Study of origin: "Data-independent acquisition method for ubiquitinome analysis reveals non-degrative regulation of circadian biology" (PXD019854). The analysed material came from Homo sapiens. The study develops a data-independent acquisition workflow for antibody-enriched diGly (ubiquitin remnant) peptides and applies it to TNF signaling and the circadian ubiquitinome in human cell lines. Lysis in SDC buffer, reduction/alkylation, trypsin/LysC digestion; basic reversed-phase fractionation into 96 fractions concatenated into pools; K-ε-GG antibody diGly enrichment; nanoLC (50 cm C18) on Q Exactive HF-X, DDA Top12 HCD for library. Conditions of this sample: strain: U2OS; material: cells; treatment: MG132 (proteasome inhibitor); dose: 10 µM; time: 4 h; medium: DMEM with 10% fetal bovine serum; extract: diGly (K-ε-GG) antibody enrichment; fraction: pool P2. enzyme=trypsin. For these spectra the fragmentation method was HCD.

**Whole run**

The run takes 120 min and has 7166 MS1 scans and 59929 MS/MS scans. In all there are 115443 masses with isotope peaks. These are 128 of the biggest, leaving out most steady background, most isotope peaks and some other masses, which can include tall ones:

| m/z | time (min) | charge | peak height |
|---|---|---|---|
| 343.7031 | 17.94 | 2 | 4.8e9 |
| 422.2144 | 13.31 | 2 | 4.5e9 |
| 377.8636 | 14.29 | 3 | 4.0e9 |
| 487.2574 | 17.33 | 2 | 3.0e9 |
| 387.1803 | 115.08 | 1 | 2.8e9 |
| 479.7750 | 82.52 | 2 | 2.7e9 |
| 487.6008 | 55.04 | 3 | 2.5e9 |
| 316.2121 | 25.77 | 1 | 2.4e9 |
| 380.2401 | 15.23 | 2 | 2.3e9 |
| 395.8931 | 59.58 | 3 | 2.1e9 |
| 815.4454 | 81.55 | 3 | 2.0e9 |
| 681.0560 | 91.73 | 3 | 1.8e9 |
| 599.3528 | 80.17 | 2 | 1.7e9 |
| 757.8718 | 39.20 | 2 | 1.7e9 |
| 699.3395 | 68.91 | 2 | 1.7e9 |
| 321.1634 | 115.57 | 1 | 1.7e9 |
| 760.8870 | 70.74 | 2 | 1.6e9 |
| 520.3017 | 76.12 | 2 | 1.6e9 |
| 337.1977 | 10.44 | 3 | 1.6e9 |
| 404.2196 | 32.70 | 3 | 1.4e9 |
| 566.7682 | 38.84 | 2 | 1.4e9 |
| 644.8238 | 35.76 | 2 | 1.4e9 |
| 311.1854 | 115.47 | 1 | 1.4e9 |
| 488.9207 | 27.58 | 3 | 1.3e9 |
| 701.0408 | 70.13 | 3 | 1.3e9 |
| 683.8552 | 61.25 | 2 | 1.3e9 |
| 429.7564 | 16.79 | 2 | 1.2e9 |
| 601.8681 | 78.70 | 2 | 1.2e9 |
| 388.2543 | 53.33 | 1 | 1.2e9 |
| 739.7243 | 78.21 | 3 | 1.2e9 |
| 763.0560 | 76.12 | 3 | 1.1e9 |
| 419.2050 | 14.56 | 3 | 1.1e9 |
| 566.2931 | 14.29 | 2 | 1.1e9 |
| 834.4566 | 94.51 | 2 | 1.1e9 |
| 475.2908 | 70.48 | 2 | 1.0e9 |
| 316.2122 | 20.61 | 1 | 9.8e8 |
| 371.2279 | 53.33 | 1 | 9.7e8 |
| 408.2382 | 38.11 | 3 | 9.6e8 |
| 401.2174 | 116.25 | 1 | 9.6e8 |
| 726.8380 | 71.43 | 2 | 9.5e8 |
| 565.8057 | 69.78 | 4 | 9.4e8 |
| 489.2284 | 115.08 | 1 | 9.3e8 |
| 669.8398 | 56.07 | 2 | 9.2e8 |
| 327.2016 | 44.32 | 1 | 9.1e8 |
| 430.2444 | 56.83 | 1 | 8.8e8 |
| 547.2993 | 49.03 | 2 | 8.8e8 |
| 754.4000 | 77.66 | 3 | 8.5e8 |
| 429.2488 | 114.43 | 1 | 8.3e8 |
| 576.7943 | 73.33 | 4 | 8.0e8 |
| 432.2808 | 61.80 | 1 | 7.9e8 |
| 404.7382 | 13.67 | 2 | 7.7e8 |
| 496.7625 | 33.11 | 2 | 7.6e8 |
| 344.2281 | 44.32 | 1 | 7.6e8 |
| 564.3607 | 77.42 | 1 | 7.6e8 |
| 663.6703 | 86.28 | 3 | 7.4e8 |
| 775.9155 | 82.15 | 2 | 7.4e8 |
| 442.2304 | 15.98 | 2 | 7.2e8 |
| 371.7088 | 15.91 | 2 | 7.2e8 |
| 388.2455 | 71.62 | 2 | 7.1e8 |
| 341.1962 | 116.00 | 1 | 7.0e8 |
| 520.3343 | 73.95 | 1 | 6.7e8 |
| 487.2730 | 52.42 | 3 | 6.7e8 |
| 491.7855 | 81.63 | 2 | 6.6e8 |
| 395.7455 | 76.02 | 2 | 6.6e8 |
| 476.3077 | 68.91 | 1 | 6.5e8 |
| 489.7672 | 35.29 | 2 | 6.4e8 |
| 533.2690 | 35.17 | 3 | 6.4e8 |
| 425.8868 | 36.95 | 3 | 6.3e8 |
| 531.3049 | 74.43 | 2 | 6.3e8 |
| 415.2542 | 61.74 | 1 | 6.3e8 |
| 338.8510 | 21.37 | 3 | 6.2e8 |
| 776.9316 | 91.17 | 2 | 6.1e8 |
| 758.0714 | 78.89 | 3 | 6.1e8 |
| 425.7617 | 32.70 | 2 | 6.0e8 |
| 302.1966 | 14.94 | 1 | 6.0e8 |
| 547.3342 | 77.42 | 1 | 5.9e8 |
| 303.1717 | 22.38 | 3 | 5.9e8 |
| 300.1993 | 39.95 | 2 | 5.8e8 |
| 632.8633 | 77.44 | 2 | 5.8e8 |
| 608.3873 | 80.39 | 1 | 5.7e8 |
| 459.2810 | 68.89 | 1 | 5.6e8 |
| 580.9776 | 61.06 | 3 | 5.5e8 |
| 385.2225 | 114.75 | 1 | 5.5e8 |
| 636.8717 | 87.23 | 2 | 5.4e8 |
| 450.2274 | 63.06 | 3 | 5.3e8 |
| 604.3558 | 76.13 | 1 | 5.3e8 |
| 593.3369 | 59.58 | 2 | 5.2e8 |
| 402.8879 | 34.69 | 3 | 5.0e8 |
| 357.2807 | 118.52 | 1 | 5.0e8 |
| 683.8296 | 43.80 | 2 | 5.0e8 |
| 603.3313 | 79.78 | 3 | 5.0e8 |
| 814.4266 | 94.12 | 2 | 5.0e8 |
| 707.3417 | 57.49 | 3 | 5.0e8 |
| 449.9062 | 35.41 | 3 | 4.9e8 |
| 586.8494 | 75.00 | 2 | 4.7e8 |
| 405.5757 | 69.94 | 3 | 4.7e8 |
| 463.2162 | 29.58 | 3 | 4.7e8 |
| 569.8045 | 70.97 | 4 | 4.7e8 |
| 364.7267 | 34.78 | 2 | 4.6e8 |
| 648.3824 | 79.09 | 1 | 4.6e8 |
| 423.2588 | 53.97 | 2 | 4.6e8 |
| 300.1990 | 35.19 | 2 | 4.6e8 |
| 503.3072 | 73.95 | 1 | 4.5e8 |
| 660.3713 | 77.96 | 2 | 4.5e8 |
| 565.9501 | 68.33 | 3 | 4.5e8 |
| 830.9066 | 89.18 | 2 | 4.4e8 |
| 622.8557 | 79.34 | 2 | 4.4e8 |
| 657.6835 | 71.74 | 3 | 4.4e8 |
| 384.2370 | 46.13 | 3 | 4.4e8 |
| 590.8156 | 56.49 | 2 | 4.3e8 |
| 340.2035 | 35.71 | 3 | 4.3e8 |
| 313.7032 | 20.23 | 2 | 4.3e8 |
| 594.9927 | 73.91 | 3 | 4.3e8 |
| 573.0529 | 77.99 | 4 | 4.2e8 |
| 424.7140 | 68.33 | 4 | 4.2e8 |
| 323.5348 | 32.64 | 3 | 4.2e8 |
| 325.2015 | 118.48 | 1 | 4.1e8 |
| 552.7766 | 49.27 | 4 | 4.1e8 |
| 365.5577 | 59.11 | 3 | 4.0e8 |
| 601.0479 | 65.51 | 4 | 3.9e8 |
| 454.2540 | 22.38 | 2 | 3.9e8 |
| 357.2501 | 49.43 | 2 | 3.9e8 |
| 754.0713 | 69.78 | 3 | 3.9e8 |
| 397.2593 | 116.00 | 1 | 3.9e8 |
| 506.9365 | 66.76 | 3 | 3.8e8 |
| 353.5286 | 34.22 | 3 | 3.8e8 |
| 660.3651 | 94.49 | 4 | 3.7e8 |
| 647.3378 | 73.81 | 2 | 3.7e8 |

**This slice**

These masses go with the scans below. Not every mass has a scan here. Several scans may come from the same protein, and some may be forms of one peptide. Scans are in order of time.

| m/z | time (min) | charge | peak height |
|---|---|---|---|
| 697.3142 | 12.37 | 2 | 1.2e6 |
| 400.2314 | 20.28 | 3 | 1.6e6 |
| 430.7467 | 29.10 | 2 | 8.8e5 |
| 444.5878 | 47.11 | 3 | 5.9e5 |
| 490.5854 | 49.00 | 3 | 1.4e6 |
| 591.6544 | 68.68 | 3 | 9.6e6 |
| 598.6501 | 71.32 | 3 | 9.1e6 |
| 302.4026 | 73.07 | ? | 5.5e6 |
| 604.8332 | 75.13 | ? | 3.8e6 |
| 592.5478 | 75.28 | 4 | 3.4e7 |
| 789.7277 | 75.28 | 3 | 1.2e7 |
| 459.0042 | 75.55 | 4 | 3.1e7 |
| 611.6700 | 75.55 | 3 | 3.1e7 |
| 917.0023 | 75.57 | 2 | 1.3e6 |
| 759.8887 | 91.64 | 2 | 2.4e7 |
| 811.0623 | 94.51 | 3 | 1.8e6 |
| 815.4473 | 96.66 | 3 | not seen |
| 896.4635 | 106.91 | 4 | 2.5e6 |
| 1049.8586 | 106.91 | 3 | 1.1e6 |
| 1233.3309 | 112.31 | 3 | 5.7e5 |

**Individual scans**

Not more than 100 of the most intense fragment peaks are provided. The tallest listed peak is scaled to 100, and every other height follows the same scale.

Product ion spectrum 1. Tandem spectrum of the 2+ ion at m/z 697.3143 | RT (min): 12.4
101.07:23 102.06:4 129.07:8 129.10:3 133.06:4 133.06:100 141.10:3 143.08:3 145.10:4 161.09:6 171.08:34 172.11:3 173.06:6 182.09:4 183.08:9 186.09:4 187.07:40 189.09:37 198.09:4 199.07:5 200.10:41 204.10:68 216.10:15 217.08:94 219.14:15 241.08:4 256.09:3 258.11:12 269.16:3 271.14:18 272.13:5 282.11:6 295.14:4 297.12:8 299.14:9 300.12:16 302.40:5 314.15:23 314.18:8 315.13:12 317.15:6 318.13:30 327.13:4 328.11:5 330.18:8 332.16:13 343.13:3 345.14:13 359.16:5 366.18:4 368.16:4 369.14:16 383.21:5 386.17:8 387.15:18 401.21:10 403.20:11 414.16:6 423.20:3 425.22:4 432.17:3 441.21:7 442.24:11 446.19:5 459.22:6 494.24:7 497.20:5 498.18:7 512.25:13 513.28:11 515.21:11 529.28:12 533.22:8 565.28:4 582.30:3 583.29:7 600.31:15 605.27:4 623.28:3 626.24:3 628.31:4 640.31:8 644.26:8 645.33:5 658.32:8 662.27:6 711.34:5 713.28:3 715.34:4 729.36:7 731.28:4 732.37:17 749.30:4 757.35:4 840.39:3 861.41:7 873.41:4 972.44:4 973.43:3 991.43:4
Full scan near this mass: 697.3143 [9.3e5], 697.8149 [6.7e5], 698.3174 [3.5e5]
First choice: TDTSQESK[+114.0429]AQAN
Reliability: almost certain, 99%
Source protein: Exportin-5 (XPO5, Q9HAV4)
Assigned peaks:
133.06	y1
204.10	y2
332.16	y3
403.20	y4
645.33	y5
732.37	y6
861.41	y7
217.08	b2
318.13	b3
533.22	b5
662.27	b6
749.30	b7
991.43	b8
186.09	y2-H2O
187.07	y2-NH3
314.15	y3-H2O
315.13	y3-NH3
386.17	y4-NH3
628.31	y5-NH3
715.34	y6-NH3
972.44	y8-NH3
199.07	b2-H2O
300.12	b3-H2O
387.15	b4-H2O
515.21	b5-H2O
644.26	b6-H2O
731.28	b7-H2O
973.43	b8-H2O
189.09	a2
172.11	AQ-CO internal
198.09	SQ-H2O internal
200.10	AQ internal
216.10	SQ internal
258.11	QE internal
271.14	AQA internal
299.14	TSQ-H2O internal
314.18	K[+114.0429]A internal
317.15	TSQ internal
327.13	SQE-H2O internal
330.18	SK[+114.0429] internal
345.14	SQE internal
383.21	SK[+114.0429]A-H2O internal
401.21	SK[+114.0429]A internal
432.17	DTSQ internal
441.21	ESK[+114.0429]-H2O internal
442.24	K[+114.0429]AQ internal
446.19	TSQE internal
459.22	ESK[+114.0429] internal
513.28	K[+114.0429]AQA internal
529.28	SK[+114.0429]AQ internal
101.07	imm. Q
102.06	imm. E

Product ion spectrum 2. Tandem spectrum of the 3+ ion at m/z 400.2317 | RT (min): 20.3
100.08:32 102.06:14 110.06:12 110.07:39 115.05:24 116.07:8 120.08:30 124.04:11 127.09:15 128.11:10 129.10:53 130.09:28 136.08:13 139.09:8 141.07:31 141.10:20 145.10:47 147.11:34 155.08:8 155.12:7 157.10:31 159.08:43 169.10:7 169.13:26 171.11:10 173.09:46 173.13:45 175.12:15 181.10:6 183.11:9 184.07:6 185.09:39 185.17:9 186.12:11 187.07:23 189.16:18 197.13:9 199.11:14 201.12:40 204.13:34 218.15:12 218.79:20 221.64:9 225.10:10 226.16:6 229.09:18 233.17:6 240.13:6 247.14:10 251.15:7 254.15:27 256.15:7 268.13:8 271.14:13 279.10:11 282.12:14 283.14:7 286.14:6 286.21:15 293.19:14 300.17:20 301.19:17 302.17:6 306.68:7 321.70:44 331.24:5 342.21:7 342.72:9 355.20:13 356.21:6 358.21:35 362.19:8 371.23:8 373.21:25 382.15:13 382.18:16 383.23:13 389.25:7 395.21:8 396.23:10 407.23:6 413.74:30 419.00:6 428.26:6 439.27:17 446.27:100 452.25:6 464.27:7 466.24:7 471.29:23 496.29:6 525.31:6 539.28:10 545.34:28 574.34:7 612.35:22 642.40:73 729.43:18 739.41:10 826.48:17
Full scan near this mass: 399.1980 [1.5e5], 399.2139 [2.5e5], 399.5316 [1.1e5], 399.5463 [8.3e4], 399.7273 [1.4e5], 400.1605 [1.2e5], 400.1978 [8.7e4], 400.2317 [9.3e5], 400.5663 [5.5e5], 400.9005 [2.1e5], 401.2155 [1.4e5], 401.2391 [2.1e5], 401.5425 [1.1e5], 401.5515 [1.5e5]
First choice: ATVTPSPVK[+114.0429]GK
Reliability: almost certain, 99%
Source protein: Nuclear ubiquitous casein and cyclin-dependent kinase substrate 1 (NUCKS1, Q9H1E3)
Assigned peaks:
147.11	y1
204.13	y2
446.27	y3
545.34	y4
642.40	y5
321.70	y5(2+)
729.43	y6
826.48	y7
413.74	y7(2+)
464.27	y8(2+)
173.09	b2
373.21	b4
129.10	y1-H2O
130.09	y1-NH3
186.12	y2-H2O
428.26	y3-H2O
356.21	y6-H2O(2+)
155.08	b2-H2O
254.15	b3-H2O
355.20	b4-H2O
452.25	b5-H2O
539.28	b6-H2O
145.10	a2
268.13	TPS-H2O internal
286.14	TPS internal
302.17	TVT internal
439.27	PVK[+114.0429] internal
496.29	PVK[+114.0429]G internal

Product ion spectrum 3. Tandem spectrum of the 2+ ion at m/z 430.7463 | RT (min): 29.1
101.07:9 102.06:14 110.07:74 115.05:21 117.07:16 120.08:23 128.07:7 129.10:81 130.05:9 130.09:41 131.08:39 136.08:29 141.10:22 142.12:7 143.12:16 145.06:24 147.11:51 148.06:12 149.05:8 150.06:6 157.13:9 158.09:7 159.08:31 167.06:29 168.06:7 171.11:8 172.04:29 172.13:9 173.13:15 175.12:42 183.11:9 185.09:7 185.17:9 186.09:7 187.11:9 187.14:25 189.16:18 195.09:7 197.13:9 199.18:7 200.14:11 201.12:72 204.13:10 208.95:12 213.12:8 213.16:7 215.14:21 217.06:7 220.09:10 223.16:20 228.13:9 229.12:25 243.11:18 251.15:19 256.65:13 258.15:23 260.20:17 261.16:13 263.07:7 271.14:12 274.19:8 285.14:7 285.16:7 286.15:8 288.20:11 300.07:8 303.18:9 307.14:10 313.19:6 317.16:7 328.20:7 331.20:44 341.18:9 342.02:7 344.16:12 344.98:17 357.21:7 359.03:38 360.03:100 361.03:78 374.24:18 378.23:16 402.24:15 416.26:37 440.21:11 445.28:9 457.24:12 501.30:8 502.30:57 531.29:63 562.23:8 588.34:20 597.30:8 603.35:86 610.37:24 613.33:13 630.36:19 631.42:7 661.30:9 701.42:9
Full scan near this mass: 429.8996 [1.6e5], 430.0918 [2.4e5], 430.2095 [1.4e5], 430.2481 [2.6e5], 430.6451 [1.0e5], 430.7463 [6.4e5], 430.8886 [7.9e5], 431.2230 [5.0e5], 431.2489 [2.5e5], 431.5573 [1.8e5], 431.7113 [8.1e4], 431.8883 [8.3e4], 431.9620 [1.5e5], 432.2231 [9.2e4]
First choice: SGLTGANLK
Reliability: more likely than not, 75%
Next best: SGLTGANIK, less likely, 20%
Source protein: Eukaryotic peptide chain release factor GTP-binding subunit ERF3A (GSPT1, P15170) (or a close relative)
Assigned peaks (first sequence):
147.11	y1
260.20	y2
374.24	y3
445.28	y4
502.30	y5
603.35	y6
145.06	b2
258.15	b3
129.10	y1-H2O
130.09	y1-NH3
357.21	y3-NH3
378.23	y8-H2O(2+)
341.18	b4-H2O
117.07	a2

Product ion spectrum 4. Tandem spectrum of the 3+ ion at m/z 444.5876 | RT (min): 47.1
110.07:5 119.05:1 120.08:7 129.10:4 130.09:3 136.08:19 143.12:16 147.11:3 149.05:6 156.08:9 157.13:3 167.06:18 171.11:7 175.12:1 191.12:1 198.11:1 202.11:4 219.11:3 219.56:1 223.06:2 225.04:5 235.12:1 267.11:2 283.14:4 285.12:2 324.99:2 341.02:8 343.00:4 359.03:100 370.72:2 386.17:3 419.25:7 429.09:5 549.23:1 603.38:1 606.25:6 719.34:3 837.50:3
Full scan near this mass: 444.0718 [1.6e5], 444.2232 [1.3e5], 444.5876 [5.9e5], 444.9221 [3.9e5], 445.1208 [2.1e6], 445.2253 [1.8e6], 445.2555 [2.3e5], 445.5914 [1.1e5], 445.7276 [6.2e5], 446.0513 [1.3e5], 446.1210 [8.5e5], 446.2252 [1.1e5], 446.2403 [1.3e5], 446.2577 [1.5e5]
First choice: YFALPHK[+114.0429]ITK
Reliability: highly likely, 90%
Source protein: Terminal uridylyltransferase 7 (TUT7, Q5VYS8)
Assigned peaks:
147.11	y1
603.38	y4
370.72	y5(2+)
837.50	y6
419.25	y6(2+)
129.10	y1-H2O
130.09	y1-NH3
283.14	a2
110.07	imm. H
120.08	imm. F
136.08	imm. Y

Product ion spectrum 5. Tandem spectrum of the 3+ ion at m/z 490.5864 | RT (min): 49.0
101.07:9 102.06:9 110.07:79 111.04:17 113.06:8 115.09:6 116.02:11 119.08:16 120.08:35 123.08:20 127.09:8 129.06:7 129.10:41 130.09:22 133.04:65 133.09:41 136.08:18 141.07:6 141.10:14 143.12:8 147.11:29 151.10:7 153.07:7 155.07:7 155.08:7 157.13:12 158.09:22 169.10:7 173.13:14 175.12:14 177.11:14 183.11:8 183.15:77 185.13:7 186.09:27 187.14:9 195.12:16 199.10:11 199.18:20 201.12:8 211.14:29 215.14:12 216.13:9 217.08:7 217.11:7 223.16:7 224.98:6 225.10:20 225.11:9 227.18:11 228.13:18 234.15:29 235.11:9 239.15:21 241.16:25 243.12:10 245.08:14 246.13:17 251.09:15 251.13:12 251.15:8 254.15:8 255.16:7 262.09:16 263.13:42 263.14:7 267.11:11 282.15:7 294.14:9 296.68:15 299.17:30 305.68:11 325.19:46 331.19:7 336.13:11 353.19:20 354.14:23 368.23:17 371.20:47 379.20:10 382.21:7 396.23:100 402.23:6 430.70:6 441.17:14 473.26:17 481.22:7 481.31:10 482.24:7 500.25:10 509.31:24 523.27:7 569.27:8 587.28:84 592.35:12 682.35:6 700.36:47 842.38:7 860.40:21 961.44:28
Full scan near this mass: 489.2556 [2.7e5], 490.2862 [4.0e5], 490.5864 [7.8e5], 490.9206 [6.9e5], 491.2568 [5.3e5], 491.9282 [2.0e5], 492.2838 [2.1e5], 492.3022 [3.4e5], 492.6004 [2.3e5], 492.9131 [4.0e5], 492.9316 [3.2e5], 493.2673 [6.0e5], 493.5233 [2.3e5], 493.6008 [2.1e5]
First choice: PLNAITC[+57.0215]ISEHSK
Reliability: almost certain, 99%
Source protein: Terminal uridylyltransferase 7 (TUT7, Q5VYS8)
Assigned peaks:
147.11	y1
234.15	y2
371.20	y3
500.25	y4
587.28	y5
294.14	y5(2+)
700.36	y6
860.40	y7
430.70	y7(2+)
961.44	y8
481.22	y8(2+)
211.14	b2
325.19	b3
396.23	b4
509.31	b5
129.10	y1-H2O
130.09	y1-NH3
216.13	y2-H2O
353.19	y3-H2O
482.24	y4-H2O
569.27	y5-H2O
682.35	y6-H2O
842.38	y7-H2O
379.20	b4-NH3
592.35	b6-H2O
183.15	a2
368.23	a4
481.31	a5
157.13	AI-CO internal
158.09	NA-CO internal
173.13	IS-CO internal
183.11	IS-H2O internal
185.13	AI internal
186.09	NA internal
187.14	IT-CO internal
201.12	IS internal
215.14	IT internal
217.08	SE internal
225.10	HS internal
228.13	LN internal
262.09	TC[+57.0215] internal
267.11	EH internal
299.17	LNA internal
336.13	SEH-H2O internal
354.14	SEH internal
441.17	SEHS internal
102.06	imm. E
110.07	imm. H
133.04	imm. C(cam)

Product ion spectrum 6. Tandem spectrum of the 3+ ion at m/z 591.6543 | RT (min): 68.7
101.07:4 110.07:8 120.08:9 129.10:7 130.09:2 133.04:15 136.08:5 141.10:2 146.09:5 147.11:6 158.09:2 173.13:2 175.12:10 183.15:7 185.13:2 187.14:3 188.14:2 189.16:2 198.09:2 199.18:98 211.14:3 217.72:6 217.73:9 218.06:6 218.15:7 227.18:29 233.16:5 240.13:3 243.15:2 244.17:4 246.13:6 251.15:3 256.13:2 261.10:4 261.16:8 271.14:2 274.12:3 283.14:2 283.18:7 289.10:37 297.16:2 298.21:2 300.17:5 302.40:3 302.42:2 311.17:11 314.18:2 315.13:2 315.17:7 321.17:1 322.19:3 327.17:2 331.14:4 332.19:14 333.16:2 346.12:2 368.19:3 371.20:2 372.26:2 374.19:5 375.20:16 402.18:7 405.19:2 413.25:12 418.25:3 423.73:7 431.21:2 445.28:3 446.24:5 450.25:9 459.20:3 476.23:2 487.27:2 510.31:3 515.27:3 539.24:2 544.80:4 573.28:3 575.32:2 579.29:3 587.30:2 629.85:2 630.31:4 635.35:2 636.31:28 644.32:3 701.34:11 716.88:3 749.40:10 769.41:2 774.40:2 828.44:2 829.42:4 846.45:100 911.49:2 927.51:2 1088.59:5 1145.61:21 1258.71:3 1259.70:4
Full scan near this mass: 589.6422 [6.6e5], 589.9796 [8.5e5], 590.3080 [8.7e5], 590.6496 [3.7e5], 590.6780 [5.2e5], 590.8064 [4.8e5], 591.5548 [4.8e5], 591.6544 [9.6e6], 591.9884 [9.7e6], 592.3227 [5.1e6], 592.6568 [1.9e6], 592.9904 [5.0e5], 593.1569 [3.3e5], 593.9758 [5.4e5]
First choice: LIAGC[+57.0215]IGK[+114.0429]PLGEQFR
Reliability: almost certain, 99%
Source protein: Exportin-5 (XPO5, Q9HAV4)
Assigned peaks:
175.12	y1
322.19	y2
450.25	y3
579.29	y4
636.31	y5
749.40	y6
375.20	y6(2+)
846.45	y7
423.73	y7(2+)
1088.59	y8
544.80	y8(2+)
1145.61	y9
629.85	y10(2+)
227.18	b2
298.21	b3
515.27	b5
927.51	b8
158.09	y1-NH3
828.44	y7-H2O
829.42	y7-NH3
199.18	a2
487.27	a5
183.15	PL-CO internal
185.13	IA internal
211.14	PL internal
218.06	GC[+57.0215] internal
246.13	C[+57.0215]I-CO internal
274.12	C[+57.0215]I internal
289.10	AGC[+57.0215] internal
300.17	GK[+114.0429] internal
315.13	GEQ internal
331.14	GC[+57.0215]I internal
402.18	IAGC[+57.0215] internal
413.25	IGK[+114.0429] internal
510.31	IGK[+114.0429]P internal
573.28	C[+57.0215]IGK[+114.0429] internal
101.07	imm. Q
120.08	imm. F
133.04	imm. C(cam)

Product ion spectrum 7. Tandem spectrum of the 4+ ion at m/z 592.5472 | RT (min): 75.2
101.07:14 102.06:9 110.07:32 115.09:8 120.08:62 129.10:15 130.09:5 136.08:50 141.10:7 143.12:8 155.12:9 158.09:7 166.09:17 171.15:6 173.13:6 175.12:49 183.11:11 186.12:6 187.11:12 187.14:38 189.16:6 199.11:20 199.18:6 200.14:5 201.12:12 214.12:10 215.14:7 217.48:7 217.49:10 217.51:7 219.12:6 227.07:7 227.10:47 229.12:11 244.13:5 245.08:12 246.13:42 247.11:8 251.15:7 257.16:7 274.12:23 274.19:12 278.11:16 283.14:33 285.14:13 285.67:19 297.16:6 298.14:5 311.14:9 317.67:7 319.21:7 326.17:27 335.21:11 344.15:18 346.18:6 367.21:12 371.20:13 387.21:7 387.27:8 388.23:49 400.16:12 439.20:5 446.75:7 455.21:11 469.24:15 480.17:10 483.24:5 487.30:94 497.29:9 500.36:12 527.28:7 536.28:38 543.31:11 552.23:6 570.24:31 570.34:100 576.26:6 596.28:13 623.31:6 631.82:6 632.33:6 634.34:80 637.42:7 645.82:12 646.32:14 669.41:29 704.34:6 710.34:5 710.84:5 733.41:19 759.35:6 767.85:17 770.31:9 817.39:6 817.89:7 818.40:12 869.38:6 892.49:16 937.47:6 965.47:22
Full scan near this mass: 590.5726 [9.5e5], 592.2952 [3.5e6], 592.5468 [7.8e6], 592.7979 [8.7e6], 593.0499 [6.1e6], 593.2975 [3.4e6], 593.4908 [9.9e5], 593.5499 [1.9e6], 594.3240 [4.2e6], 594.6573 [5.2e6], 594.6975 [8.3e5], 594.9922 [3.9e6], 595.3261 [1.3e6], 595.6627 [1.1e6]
First choice: FYQHK[+114.0429]FPEVEDVVM[+15.9949]VNVR with an M+1 precursor
Reliability: almost certain, 99%
Source protein: Eukaryotic translation initiation factor 2 subunit 1 (EIF2S1, P05198)
Assigned peaks:
175.12	y1
274.19	y2
388.23	y3
487.30	y4
634.34	y5
317.67	y5(2+)
733.41	y6
367.21	y6(2+)
311.14	b2
439.20	b3
576.26	b4
818.40	b5
965.47	b6
483.24	b6(2+)
596.28	b8(2+)
645.82	b9(2+)
710.34	b10(2+)
767.85	b11(2+)
817.39	b12(2+)
158.09	y1-NH3
257.16	y2-NH3
371.20	y3-NH3
570.34	y5-CH4SO
285.67	y5-CH4SO(2+)
669.41	y6-CH4SO
335.21	y6-CH4SO(2+)
283.14	a2
937.47	a6
186.12	VN-CO internal
199.11	PE-CO internal
201.12	EV-CO internal
214.12	VN internal
219.12	VM[+15.9949]-CO internal
227.07	ED-H2O internal
227.10	PE internal
229.12	EV internal
245.08	ED internal
247.11	VM[+15.9949] internal
326.17	PEV internal
344.15	VED internal
346.18	VVM[+15.9949] internal
455.21	PEVE internal
527.28	HK[+114.0429]F internal
570.24	PEVED internal
101.07	imm. Q
102.06	imm. E
110.07	imm. H
120.08	imm. F
136.08	imm. Y
646.32	b9(2+) M+1
710.84	b10(2+) M+1
817.89	b12(2+) M+1

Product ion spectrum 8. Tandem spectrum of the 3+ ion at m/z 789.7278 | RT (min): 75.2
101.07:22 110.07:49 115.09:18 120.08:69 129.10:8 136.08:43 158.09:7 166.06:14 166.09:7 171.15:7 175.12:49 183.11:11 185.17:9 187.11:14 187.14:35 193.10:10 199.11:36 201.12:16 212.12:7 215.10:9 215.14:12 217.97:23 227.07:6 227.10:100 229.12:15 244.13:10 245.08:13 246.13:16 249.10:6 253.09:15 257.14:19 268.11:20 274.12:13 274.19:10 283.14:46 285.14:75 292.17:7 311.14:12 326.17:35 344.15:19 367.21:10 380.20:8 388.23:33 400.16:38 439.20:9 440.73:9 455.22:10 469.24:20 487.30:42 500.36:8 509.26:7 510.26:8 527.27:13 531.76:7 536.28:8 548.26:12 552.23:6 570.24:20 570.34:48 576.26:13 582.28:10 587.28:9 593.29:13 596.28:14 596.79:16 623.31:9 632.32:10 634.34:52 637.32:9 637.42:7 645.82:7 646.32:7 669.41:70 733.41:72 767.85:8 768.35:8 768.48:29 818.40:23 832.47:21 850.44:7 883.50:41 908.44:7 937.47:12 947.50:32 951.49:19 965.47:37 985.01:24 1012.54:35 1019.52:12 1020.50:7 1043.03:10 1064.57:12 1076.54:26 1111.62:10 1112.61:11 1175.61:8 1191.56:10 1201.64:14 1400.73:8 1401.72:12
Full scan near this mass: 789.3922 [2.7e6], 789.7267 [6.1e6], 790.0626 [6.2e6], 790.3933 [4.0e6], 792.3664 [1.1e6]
First choice: FYQHK[+114.0429]FPEVEDVVM[+15.9949]VNVR with an M+1 precursor
Reliability: almost certain, 99%
Source protein: Eukaryotic translation initiation factor 2 subunit 1 (EIF2S1, P05198)
Assigned peaks:
175.12	y1
274.19	y2
388.23	y3
487.30	y4
634.34	y5
733.41	y6
367.21	y6(2+)
832.47	y7
947.50	y8
1076.54	y9
1175.61	y10
311.14	b2
439.20	b3
576.26	b4
818.40	b5
965.47	b6
531.76	b7(2+)
1191.56	b8
596.28	b8(2+)
645.82	b9(2+)
767.85	b11(2+)
158.09	y1-NH3
570.34	y5-CH4SO
669.41	y6-CH4SO
768.48	y7-CH4SO
883.50	y8-CH4SO
1012.54	y9-CH4SO
1111.62	y10-CH4SO
1019.52	y16-H2O(2+)
587.28	b8-H2O(2+)
283.14	a2
548.26	a4
937.47	a6
326.17	PEV internal
344.15	VED internal
455.22	PEVE internal
527.27	HK[+114.0429]F internal
570.24	PEVED internal
101.07	imm. Q
110.07	imm. H
120.08	imm. F
136.08	imm. Y
596.79	b8(2+) M+1
646.32	b9(2+) M+1
768.35	b11(2+) M+1
1112.61	y10-CH4SO M+1

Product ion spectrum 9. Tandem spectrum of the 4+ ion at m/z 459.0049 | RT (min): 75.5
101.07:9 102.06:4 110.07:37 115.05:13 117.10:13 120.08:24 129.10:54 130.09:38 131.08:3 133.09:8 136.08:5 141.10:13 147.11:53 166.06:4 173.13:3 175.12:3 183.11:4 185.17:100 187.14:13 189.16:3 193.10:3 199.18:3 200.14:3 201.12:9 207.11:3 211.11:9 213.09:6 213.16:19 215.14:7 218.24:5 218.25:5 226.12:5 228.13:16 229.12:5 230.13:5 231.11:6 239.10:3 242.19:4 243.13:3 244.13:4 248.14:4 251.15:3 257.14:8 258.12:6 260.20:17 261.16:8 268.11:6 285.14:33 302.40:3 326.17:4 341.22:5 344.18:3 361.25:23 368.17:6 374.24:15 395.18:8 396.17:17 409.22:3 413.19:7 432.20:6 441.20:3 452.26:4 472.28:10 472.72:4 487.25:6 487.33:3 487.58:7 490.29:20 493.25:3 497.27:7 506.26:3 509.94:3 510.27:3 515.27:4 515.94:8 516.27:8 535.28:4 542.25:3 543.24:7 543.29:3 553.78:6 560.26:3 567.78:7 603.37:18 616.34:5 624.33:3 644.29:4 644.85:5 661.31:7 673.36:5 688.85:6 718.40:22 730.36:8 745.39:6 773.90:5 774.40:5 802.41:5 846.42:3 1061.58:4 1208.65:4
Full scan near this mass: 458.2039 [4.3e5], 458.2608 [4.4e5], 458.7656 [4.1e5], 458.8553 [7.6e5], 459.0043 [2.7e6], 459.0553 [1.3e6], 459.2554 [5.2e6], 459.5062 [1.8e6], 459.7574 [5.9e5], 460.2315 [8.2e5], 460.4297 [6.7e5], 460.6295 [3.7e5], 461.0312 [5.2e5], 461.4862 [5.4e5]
First choice: LVQFHFTK[+114.0429]DLETLK
Reliability: almost certain, 99%
Source protein: Prostate tumor-overexpressed gene 1 protein (PTOV1, Q86YD1)
Assigned peaks:
147.11	y1
260.20	y2
361.25	y3
490.29	y4
603.37	y5
718.40	y6
1061.58	y8
1208.65	y9
673.36	y10(2+)
213.16	b2
341.22	b3
129.10	y1-H2O
130.09	y1-NH3
242.19	y2-H2O
472.28	y4-H2O
802.41	y12-NH3(2+)
185.17	a2
187.14	TL-CO internal
200.14	VQ-CO internal
201.12	DL-CO internal
215.14	TL internal
228.13	VQ internal
229.12	DL internal
243.13	LE internal
257.14	FH-CO internal
285.14	FH internal
326.17	LET-H2O internal
344.18	LET internal
413.19	QFH internal
432.20	FHF internal
560.26	QFHF internal
101.07	imm. Q
102.06	imm. E
110.07	imm. H
120.08	imm. F

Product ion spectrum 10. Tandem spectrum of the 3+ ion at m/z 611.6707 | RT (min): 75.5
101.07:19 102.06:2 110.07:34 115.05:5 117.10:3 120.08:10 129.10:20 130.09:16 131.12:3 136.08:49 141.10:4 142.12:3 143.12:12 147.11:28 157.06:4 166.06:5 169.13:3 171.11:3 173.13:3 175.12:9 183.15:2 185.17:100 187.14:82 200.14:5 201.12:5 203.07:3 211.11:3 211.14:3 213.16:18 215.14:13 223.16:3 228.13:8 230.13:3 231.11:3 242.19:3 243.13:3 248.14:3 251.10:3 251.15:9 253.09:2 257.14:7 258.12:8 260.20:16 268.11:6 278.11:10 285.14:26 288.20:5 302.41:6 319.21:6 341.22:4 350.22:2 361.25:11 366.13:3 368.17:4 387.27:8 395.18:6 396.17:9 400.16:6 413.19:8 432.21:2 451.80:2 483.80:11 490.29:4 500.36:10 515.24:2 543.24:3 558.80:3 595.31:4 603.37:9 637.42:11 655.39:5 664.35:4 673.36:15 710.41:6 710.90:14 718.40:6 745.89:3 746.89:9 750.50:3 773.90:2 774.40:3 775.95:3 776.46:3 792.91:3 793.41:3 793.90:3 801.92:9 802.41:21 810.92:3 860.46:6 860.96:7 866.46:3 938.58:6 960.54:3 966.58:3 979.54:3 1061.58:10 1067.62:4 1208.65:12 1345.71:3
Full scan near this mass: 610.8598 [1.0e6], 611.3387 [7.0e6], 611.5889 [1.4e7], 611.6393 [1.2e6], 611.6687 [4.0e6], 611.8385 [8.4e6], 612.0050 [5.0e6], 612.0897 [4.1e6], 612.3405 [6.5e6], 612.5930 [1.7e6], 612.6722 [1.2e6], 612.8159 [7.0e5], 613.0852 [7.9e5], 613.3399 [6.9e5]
The same neutral mass as scan 9, at another charge and at about the same time. The peaks in common include scan 9's y2, y3, y4, y5, y6, y8, y9 and y10(2+).
First choice: LVQFHFTK[+114.0429]DLETLK
Reliability: almost certain, 99%
Source protein: Prostate tumor-overexpressed gene 1 protein (PTOV1, Q86YD1)
Assigned peaks:
147.11	y1
260.20	y2
361.25	y3
490.29	y4
603.37	y5
718.40	y6
960.54	y7
1061.58	y8
1208.65	y9
1345.71	y10
673.36	y10(2+)
746.89	y11(2+)
810.92	y12(2+)
860.46	y13(2+)
213.16	b2
341.22	b3
129.10	y1-H2O
130.09	y1-NH3
242.19	y2-H2O
664.35	y10-H2O(2+)
801.92	y12-H2O(2+)
802.41	y12-NH3(2+)
185.17	a2
413.19	QFH internal
432.21	FHF internal
101.07	imm. Q
102.06	imm. E
110.07	imm. H
120.08	imm. F
860.96	y13(2+) M+1

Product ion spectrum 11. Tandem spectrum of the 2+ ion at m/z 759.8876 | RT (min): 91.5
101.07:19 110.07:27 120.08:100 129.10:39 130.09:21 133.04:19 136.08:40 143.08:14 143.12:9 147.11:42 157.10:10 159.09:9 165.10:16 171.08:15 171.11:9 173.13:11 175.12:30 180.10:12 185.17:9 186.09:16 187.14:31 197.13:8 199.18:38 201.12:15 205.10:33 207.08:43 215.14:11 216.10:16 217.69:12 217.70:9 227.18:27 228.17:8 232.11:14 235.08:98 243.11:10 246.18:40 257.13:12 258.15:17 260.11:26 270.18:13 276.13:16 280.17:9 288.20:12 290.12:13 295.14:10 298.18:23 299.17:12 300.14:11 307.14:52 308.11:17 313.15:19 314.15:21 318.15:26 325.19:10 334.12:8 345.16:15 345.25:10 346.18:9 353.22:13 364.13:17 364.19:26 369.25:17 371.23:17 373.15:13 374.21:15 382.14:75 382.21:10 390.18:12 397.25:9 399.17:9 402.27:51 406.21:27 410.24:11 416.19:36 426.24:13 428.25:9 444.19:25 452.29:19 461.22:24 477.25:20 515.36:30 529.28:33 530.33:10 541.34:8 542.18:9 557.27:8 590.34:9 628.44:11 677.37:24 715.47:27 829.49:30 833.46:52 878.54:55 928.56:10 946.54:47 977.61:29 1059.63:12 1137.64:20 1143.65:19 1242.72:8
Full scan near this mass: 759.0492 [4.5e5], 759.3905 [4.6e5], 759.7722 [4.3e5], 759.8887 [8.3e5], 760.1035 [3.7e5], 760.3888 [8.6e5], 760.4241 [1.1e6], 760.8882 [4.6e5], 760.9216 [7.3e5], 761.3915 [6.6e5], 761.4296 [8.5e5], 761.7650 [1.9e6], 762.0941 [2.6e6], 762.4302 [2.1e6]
First choice: M[+15.9949]SFC[+57.0215]VYSILGVVK
Reliability: almost certain, 99%
Source protein: Exportin-5 (XPO5, Q9HAV4)
Assigned peaks:
147.11	y1
246.18	y2
345.25	y3
402.27	y4
515.36	y5
628.44	y6
715.47	y7
878.54	y8
977.61	y9
1137.64	y10
235.08	b2
382.14	b3
542.18	b4
129.10	y1-H2O
130.09	y1-NH3
228.17	y2-H2O
677.37	y12-H2O(2+)
171.08	b2-CH4SO
318.15	b3-CH4SO
364.13	b3-H2O
207.08	a2
270.18	LGV internal
346.18	YSI-H2O internal
364.19	YSI internal
369.25	LGVV internal
371.23	SILG internal
120.08	imm. F
133.04	imm. C(cam)
136.08	imm. Y

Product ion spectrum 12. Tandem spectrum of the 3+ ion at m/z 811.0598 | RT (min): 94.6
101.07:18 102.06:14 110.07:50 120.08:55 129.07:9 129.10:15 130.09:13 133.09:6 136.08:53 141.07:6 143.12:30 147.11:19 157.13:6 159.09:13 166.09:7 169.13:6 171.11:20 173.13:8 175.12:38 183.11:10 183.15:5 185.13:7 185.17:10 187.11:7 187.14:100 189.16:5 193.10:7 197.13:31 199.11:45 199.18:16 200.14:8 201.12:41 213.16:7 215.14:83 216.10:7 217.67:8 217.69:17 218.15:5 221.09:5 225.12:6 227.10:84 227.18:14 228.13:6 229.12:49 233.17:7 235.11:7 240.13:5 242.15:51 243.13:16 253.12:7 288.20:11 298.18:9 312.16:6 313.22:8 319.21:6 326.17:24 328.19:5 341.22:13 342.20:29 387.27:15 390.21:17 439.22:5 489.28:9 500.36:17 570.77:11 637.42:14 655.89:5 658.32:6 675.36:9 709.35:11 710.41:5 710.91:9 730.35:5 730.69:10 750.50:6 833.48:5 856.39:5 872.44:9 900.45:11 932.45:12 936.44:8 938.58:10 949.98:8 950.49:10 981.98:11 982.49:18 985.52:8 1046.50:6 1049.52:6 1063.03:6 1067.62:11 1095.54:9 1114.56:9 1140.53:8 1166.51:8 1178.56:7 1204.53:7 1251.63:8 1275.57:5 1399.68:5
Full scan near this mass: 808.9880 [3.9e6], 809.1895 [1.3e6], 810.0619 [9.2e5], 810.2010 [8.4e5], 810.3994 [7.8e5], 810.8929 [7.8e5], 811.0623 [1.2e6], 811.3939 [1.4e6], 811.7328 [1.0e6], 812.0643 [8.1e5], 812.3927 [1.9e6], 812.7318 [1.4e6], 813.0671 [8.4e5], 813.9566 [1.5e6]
First choice: ELPEVTNSVFHEINM[+15.9949]WVSQR
Reliability: almost certain, 99%
Source protein: Monoglyceride lipase (MGLL, Q99685)
Assigned peaks:
175.12	y1
390.21	y3
489.28	y4
675.36	y5
936.44	y7
1049.52	y8
1178.56	y9
658.32	y10(2+)
932.45	y15(2+)
981.98	y16(2+)
1046.50	y17(2+)
730.35	y18(3+)
243.13	b2
872.44	y7-CH4SO
985.52	y8-CH4SO
1114.56	y9-CH4SO
1251.63	y10-CH4SO
900.45	y15-CH4SO(2+)
949.98	y16-CH4SO(2+)
225.12	b2-H2O
102.06	a1
215.14	a2
326.17	PEV internal
101.07	imm. Q
110.07	imm. H
120.08	imm. F
159.09	imm. W
730.69	y18(3+) M+1
950.49	y16-CH4SO(2+) M+1
982.49	y16(2+) M+1

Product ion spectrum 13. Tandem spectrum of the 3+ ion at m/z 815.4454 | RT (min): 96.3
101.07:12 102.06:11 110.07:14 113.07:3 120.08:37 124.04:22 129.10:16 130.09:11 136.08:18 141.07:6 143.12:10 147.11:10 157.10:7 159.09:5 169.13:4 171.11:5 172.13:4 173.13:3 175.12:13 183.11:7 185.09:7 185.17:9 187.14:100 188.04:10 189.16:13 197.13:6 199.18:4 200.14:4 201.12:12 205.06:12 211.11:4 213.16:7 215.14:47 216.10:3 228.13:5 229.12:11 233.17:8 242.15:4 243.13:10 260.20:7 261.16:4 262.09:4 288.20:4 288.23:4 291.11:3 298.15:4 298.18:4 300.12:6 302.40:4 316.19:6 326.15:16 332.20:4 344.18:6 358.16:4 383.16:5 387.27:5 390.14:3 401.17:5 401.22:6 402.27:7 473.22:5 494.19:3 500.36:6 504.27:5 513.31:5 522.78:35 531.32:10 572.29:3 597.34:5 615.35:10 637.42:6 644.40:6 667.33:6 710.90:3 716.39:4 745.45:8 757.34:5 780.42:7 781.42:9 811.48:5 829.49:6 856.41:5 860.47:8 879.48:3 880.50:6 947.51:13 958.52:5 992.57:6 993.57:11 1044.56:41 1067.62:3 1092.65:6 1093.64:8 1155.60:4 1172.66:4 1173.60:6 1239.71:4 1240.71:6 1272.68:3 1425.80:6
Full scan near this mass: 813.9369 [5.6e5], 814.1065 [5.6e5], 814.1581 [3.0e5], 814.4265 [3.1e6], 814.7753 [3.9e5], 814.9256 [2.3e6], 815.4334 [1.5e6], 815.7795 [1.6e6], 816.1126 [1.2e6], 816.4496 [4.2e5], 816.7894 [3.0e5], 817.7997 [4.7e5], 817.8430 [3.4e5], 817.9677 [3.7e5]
First choice: no peptide assigned
Several fragments fit a peptide of similar m/z: GM[+15.9949]GGAFVLVLYDEIK (2+), giving y1 147.11, b2 205.06, y2 260.20, b3 262.09, b5 390.14, y4 504.27, y5 667.33, y6 780.42, y7 879.48, y8 992.57

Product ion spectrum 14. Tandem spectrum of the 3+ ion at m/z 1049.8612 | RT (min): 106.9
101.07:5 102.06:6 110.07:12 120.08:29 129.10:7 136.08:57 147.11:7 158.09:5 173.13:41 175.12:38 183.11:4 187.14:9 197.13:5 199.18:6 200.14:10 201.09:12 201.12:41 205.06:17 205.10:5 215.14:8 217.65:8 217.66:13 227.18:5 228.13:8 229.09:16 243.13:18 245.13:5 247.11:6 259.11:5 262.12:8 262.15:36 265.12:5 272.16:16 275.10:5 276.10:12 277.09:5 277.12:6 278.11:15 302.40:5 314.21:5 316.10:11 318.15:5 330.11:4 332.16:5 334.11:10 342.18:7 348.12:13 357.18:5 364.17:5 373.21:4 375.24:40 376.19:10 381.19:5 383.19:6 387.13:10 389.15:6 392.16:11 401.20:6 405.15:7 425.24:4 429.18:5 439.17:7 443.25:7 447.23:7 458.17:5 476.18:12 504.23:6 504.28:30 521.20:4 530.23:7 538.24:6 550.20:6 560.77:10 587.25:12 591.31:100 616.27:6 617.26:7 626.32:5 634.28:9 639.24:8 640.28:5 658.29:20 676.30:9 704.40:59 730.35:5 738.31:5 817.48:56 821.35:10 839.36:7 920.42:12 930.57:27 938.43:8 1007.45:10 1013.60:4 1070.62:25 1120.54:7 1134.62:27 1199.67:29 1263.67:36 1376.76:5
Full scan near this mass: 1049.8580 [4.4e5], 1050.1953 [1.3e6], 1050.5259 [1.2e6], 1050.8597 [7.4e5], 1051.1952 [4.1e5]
First choice: SIAEM[+15.9949]GAYVSLLEYNNIEGM[+15.9949]ILLSELSR
Reliability: almost certain, 99%
Source protein: Eukaryotic translation initiation factor 2 subunit 1 (EIF2S1, P05198)
Assigned peaks:
175.12	y1
262.15	y2
375.24	y3
504.28	y4
591.31	y5
704.40	y6
817.48	y7
930.57	y8
1134.62	y10
1263.67	y11
1376.76	y12
201.12	b2
272.16	b3
401.20	b4
676.30	b7
839.36	b8
938.43	b9
158.09	y1-NH3
245.13	y2-NH3
1013.60	y9-CH4SO
1070.62	y10-CH4SO
1199.67	y11-CH4SO
183.11	b2-H2O
383.19	b4-H2O
530.23	b5-H2O
587.25	b6-H2O
658.29	b7-H2O
821.35	b8-H2O
920.42	b9-H2O
1007.45	b10-H2O
1120.54	b11-H2O
173.13	a2
373.21	a4
199.18	LL-CO internal
200.14	NI-CO internal
201.09	AE internal
205.06	M[+15.9949]G internal
215.14	LE-CO internal
227.18	LL internal
228.13	NI internal
229.09	NN internal
243.13	LE internal
276.10	M[+15.9949]GA internal
277.09	EM[+15.9949] internal
278.11	YN internal
314.21	SLL internal
316.10	EM[+15.9949]G-H2O internal
318.15	GM[+15.9949]I internal
330.11	AEM[+15.9949]-H2O internal
334.11	EM[+15.9949]G internal
342.18	NNI internal
348.12	AEM[+15.9949] internal
357.18	NIE internal
392.16	YNN internal
405.15	AEM[+15.9949]G internal
439.17	M[+15.9949]GAY internal
443.25	SLLE internal
521.20	EYNN internal
102.06	imm. E
136.08	imm. Y

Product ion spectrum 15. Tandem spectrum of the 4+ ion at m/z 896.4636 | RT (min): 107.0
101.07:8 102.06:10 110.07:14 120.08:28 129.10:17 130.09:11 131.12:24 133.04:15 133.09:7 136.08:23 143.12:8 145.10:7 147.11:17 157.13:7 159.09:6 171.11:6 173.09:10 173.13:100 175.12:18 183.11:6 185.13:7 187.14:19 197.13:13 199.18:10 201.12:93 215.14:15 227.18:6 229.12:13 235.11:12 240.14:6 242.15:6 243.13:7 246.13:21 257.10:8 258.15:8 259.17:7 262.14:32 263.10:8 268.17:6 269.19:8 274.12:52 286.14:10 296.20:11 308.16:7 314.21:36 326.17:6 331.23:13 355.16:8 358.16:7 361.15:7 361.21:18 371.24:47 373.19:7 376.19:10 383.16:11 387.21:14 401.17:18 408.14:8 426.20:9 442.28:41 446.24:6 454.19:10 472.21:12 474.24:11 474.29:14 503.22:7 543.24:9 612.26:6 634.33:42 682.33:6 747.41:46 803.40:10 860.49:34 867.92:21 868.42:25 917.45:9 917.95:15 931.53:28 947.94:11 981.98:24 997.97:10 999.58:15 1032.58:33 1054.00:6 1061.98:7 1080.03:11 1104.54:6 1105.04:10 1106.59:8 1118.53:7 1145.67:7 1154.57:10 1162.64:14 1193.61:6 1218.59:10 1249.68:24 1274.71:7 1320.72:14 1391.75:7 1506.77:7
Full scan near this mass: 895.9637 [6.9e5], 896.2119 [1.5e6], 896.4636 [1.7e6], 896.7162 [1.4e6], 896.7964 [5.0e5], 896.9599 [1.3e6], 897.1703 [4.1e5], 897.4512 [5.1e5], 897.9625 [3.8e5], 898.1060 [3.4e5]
First choice: SIIC[+57.0215]PGYNAVLHIHTC[+57.0215]IEEVEITALIC[+57.0215]LVDK with an M+2 precursor
Reliability: almost certain, 98%
Source protein: Eukaryotic peptide chain release factor GTP-binding subunit ERF3A (GSPT1, P15170)
Assigned peaks:
147.11	y1
262.14	y2
361.21	y3
474.29	y4
634.33	y5
747.41	y6
860.49	y7
931.53	y8
1032.58	y9
1145.67	y10
1274.71	y11
201.12	b2
314.21	b3
474.24	b4
1104.54	b19(2+)
1218.59	b21(2+)
129.10	y1-H2O
130.09	y1-NH3
183.11	b2-H2O
296.20	b3-H2O
173.13	a2
446.24	a4
358.16	EEV internal
373.19	C[+57.0215]LV internal
387.21	IIC[+57.0215] internal
102.06	imm. E
110.07	imm. H
133.04	imm. C(cam)
136.08	imm. Y
1105.04	b19(2+) M+1

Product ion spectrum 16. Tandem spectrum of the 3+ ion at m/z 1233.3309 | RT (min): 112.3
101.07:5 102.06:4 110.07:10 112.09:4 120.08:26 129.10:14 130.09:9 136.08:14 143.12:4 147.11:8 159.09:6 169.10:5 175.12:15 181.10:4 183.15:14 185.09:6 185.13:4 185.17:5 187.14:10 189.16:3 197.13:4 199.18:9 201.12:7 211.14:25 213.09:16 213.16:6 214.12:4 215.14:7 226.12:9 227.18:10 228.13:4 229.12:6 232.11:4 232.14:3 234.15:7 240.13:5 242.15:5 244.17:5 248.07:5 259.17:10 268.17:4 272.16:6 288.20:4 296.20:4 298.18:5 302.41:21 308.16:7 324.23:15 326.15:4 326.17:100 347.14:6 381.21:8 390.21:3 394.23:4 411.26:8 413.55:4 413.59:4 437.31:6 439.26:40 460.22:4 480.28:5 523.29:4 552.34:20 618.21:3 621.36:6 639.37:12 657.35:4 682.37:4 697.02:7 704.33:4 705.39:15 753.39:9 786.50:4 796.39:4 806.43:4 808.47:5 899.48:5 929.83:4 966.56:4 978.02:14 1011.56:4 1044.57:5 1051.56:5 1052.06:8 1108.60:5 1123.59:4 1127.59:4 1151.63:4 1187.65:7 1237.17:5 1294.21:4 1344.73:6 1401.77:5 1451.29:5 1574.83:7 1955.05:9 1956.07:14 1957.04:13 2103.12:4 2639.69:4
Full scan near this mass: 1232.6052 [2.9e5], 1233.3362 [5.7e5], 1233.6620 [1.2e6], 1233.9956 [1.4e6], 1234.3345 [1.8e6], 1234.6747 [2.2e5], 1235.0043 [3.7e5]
First choice: DPLILSC[+57.0215]VLTNVSALFPFVTYRPEFLPQVFSK
Reliability: highly likely, 90%
Source protein: Exportin-5 (XPO5, Q9HAV4)
Assigned peaks:
147.11	y1
234.15	y2
381.21	y3
480.28	y4
705.39	y6
806.43	y13(2+)
1955.05	y16
978.02	y16(2+)
1051.56	y17(2+)
213.09	b2
326.17	b3
439.26	b4
552.34	b5
639.37	b6
1011.56	b9
129.10	y1-H2O
130.09	y1-NH3
308.16	b3-H2O
621.36	b6-H2O
185.09	a2
298.18	a3
411.26	a4
183.15	PL-CO internal
185.13	AL internal
185.17	VL-CO internal
187.14	LT-CO internal
197.13	LT-H2O internal
199.18	LI-CO internal
201.12	LS internal
211.14	PL internal
213.16	VL internal
214.12	NV internal
215.14	LT internal
226.12	PQ internal
227.18	LI internal
228.13	QV internal
248.07	SC[+57.0215] internal
272.16	SAL internal
324.23	PLI internal
347.14	SC[+57.0215]V internal
437.31	PLIL internal
460.22	LSC[+57.0215]V internal
101.07	imm. Q
102.06	imm. E
112.09	imm. R-NH3
120.08	imm. F
136.08	imm. Y
1052.06	y17(2+) M+1

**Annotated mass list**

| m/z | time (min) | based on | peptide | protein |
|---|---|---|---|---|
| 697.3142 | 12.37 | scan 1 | TDTSQESK[+114.0429]AQAN | XPO5 |
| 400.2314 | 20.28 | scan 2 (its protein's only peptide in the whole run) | ATVTPSPVK[+114.0429]GK | NUCKS1 (rests on one peptide) |
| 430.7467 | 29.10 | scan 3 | SGLTGANLK (I or L uncertain) | GSPT1 (or a close relative) |
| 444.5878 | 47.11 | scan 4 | YFALPHK[+114.0429]ITK | TUT7 |
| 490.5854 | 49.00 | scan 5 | PLNAITC[+57.0215]ISEHSK | TUT7 |
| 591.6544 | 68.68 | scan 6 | LIAGC[+57.0215]IGK[+114.0429]PLGEQFR | XPO5 |
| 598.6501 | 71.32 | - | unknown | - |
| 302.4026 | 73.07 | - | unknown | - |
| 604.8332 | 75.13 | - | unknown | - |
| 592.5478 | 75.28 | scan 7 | FYQHK[+114.0429]FPEVEDVVM[+15.9949]VNVR with an M+1 precursor | EIF2S1 |
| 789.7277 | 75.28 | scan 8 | FYQHK[+114.0429]FPEVEDVVM[+15.9949]VNVR with an M+1 precursor | EIF2S1 |
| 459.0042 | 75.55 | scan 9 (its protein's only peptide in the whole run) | LVQFHFTK[+114.0429]DLETLK | PTOV1 (rests on one peptide) |
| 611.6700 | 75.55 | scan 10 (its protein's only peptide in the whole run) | LVQFHFTK[+114.0429]DLETLK | PTOV1 (rests on one peptide) |
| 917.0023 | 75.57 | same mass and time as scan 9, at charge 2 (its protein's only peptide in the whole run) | LVQFHFTK[+114.0429]DLETLK | PTOV1 (rests on one peptide) |
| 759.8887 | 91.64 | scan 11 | M[+15.9949]SFC[+57.0215]VYSILGVVK | XPO5 |
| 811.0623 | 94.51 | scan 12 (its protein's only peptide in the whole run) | ELPEVTNSVFHEINM[+15.9949]WVSQR | MGLL (rests on one peptide) |
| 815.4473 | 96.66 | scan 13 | unknown | - |
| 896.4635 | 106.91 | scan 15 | SIIC[+57.0215]PGYNAVLHIHTC[+57.0215]IEEVEITALIC[+57.0215]LVDK with an M+2 precursor | GSPT1 |
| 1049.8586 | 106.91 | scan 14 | SIAEM[+15.9949]GAYVSLLEYNNIEGM[+15.9949]ILLSELSR | EIF2S1 |
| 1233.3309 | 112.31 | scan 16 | DPLILSC[+57.0215]VLTNVSALFPFVTYRPEFLPQVFSK | XPO5 |

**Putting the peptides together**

- Scans 1, 6, 11 and 16: 4 peptides of Exportin-5 (XPO5, Q9HAV4). These scans cover residues 209-220, 545-576, 721-733 and 1153-1167 of its 1204 residues.
- Scans 3 and 15: 2 peptides of Eukaryotic peptide chain release factor GTP-binding subunit ERF3A (GSPT1, P15170). These scans cover residues 262-270 and 404-434 of its 499 residues. 1 of the peptides could also come from a close relative.
- Scans 4 and 5: 2 peptides of Terminal uridylyltransferase 7 (TUT7, Q5VYS8). These scans cover residues 628-637 and 643-655 of its 1495 residues.
- Scans 7, 8 and 14: 2 peptides of Eukaryotic translation initiation factor 2 subunit 1 (EIF2S1, P05198). These scans cover residues 8-53 of its 315 residues.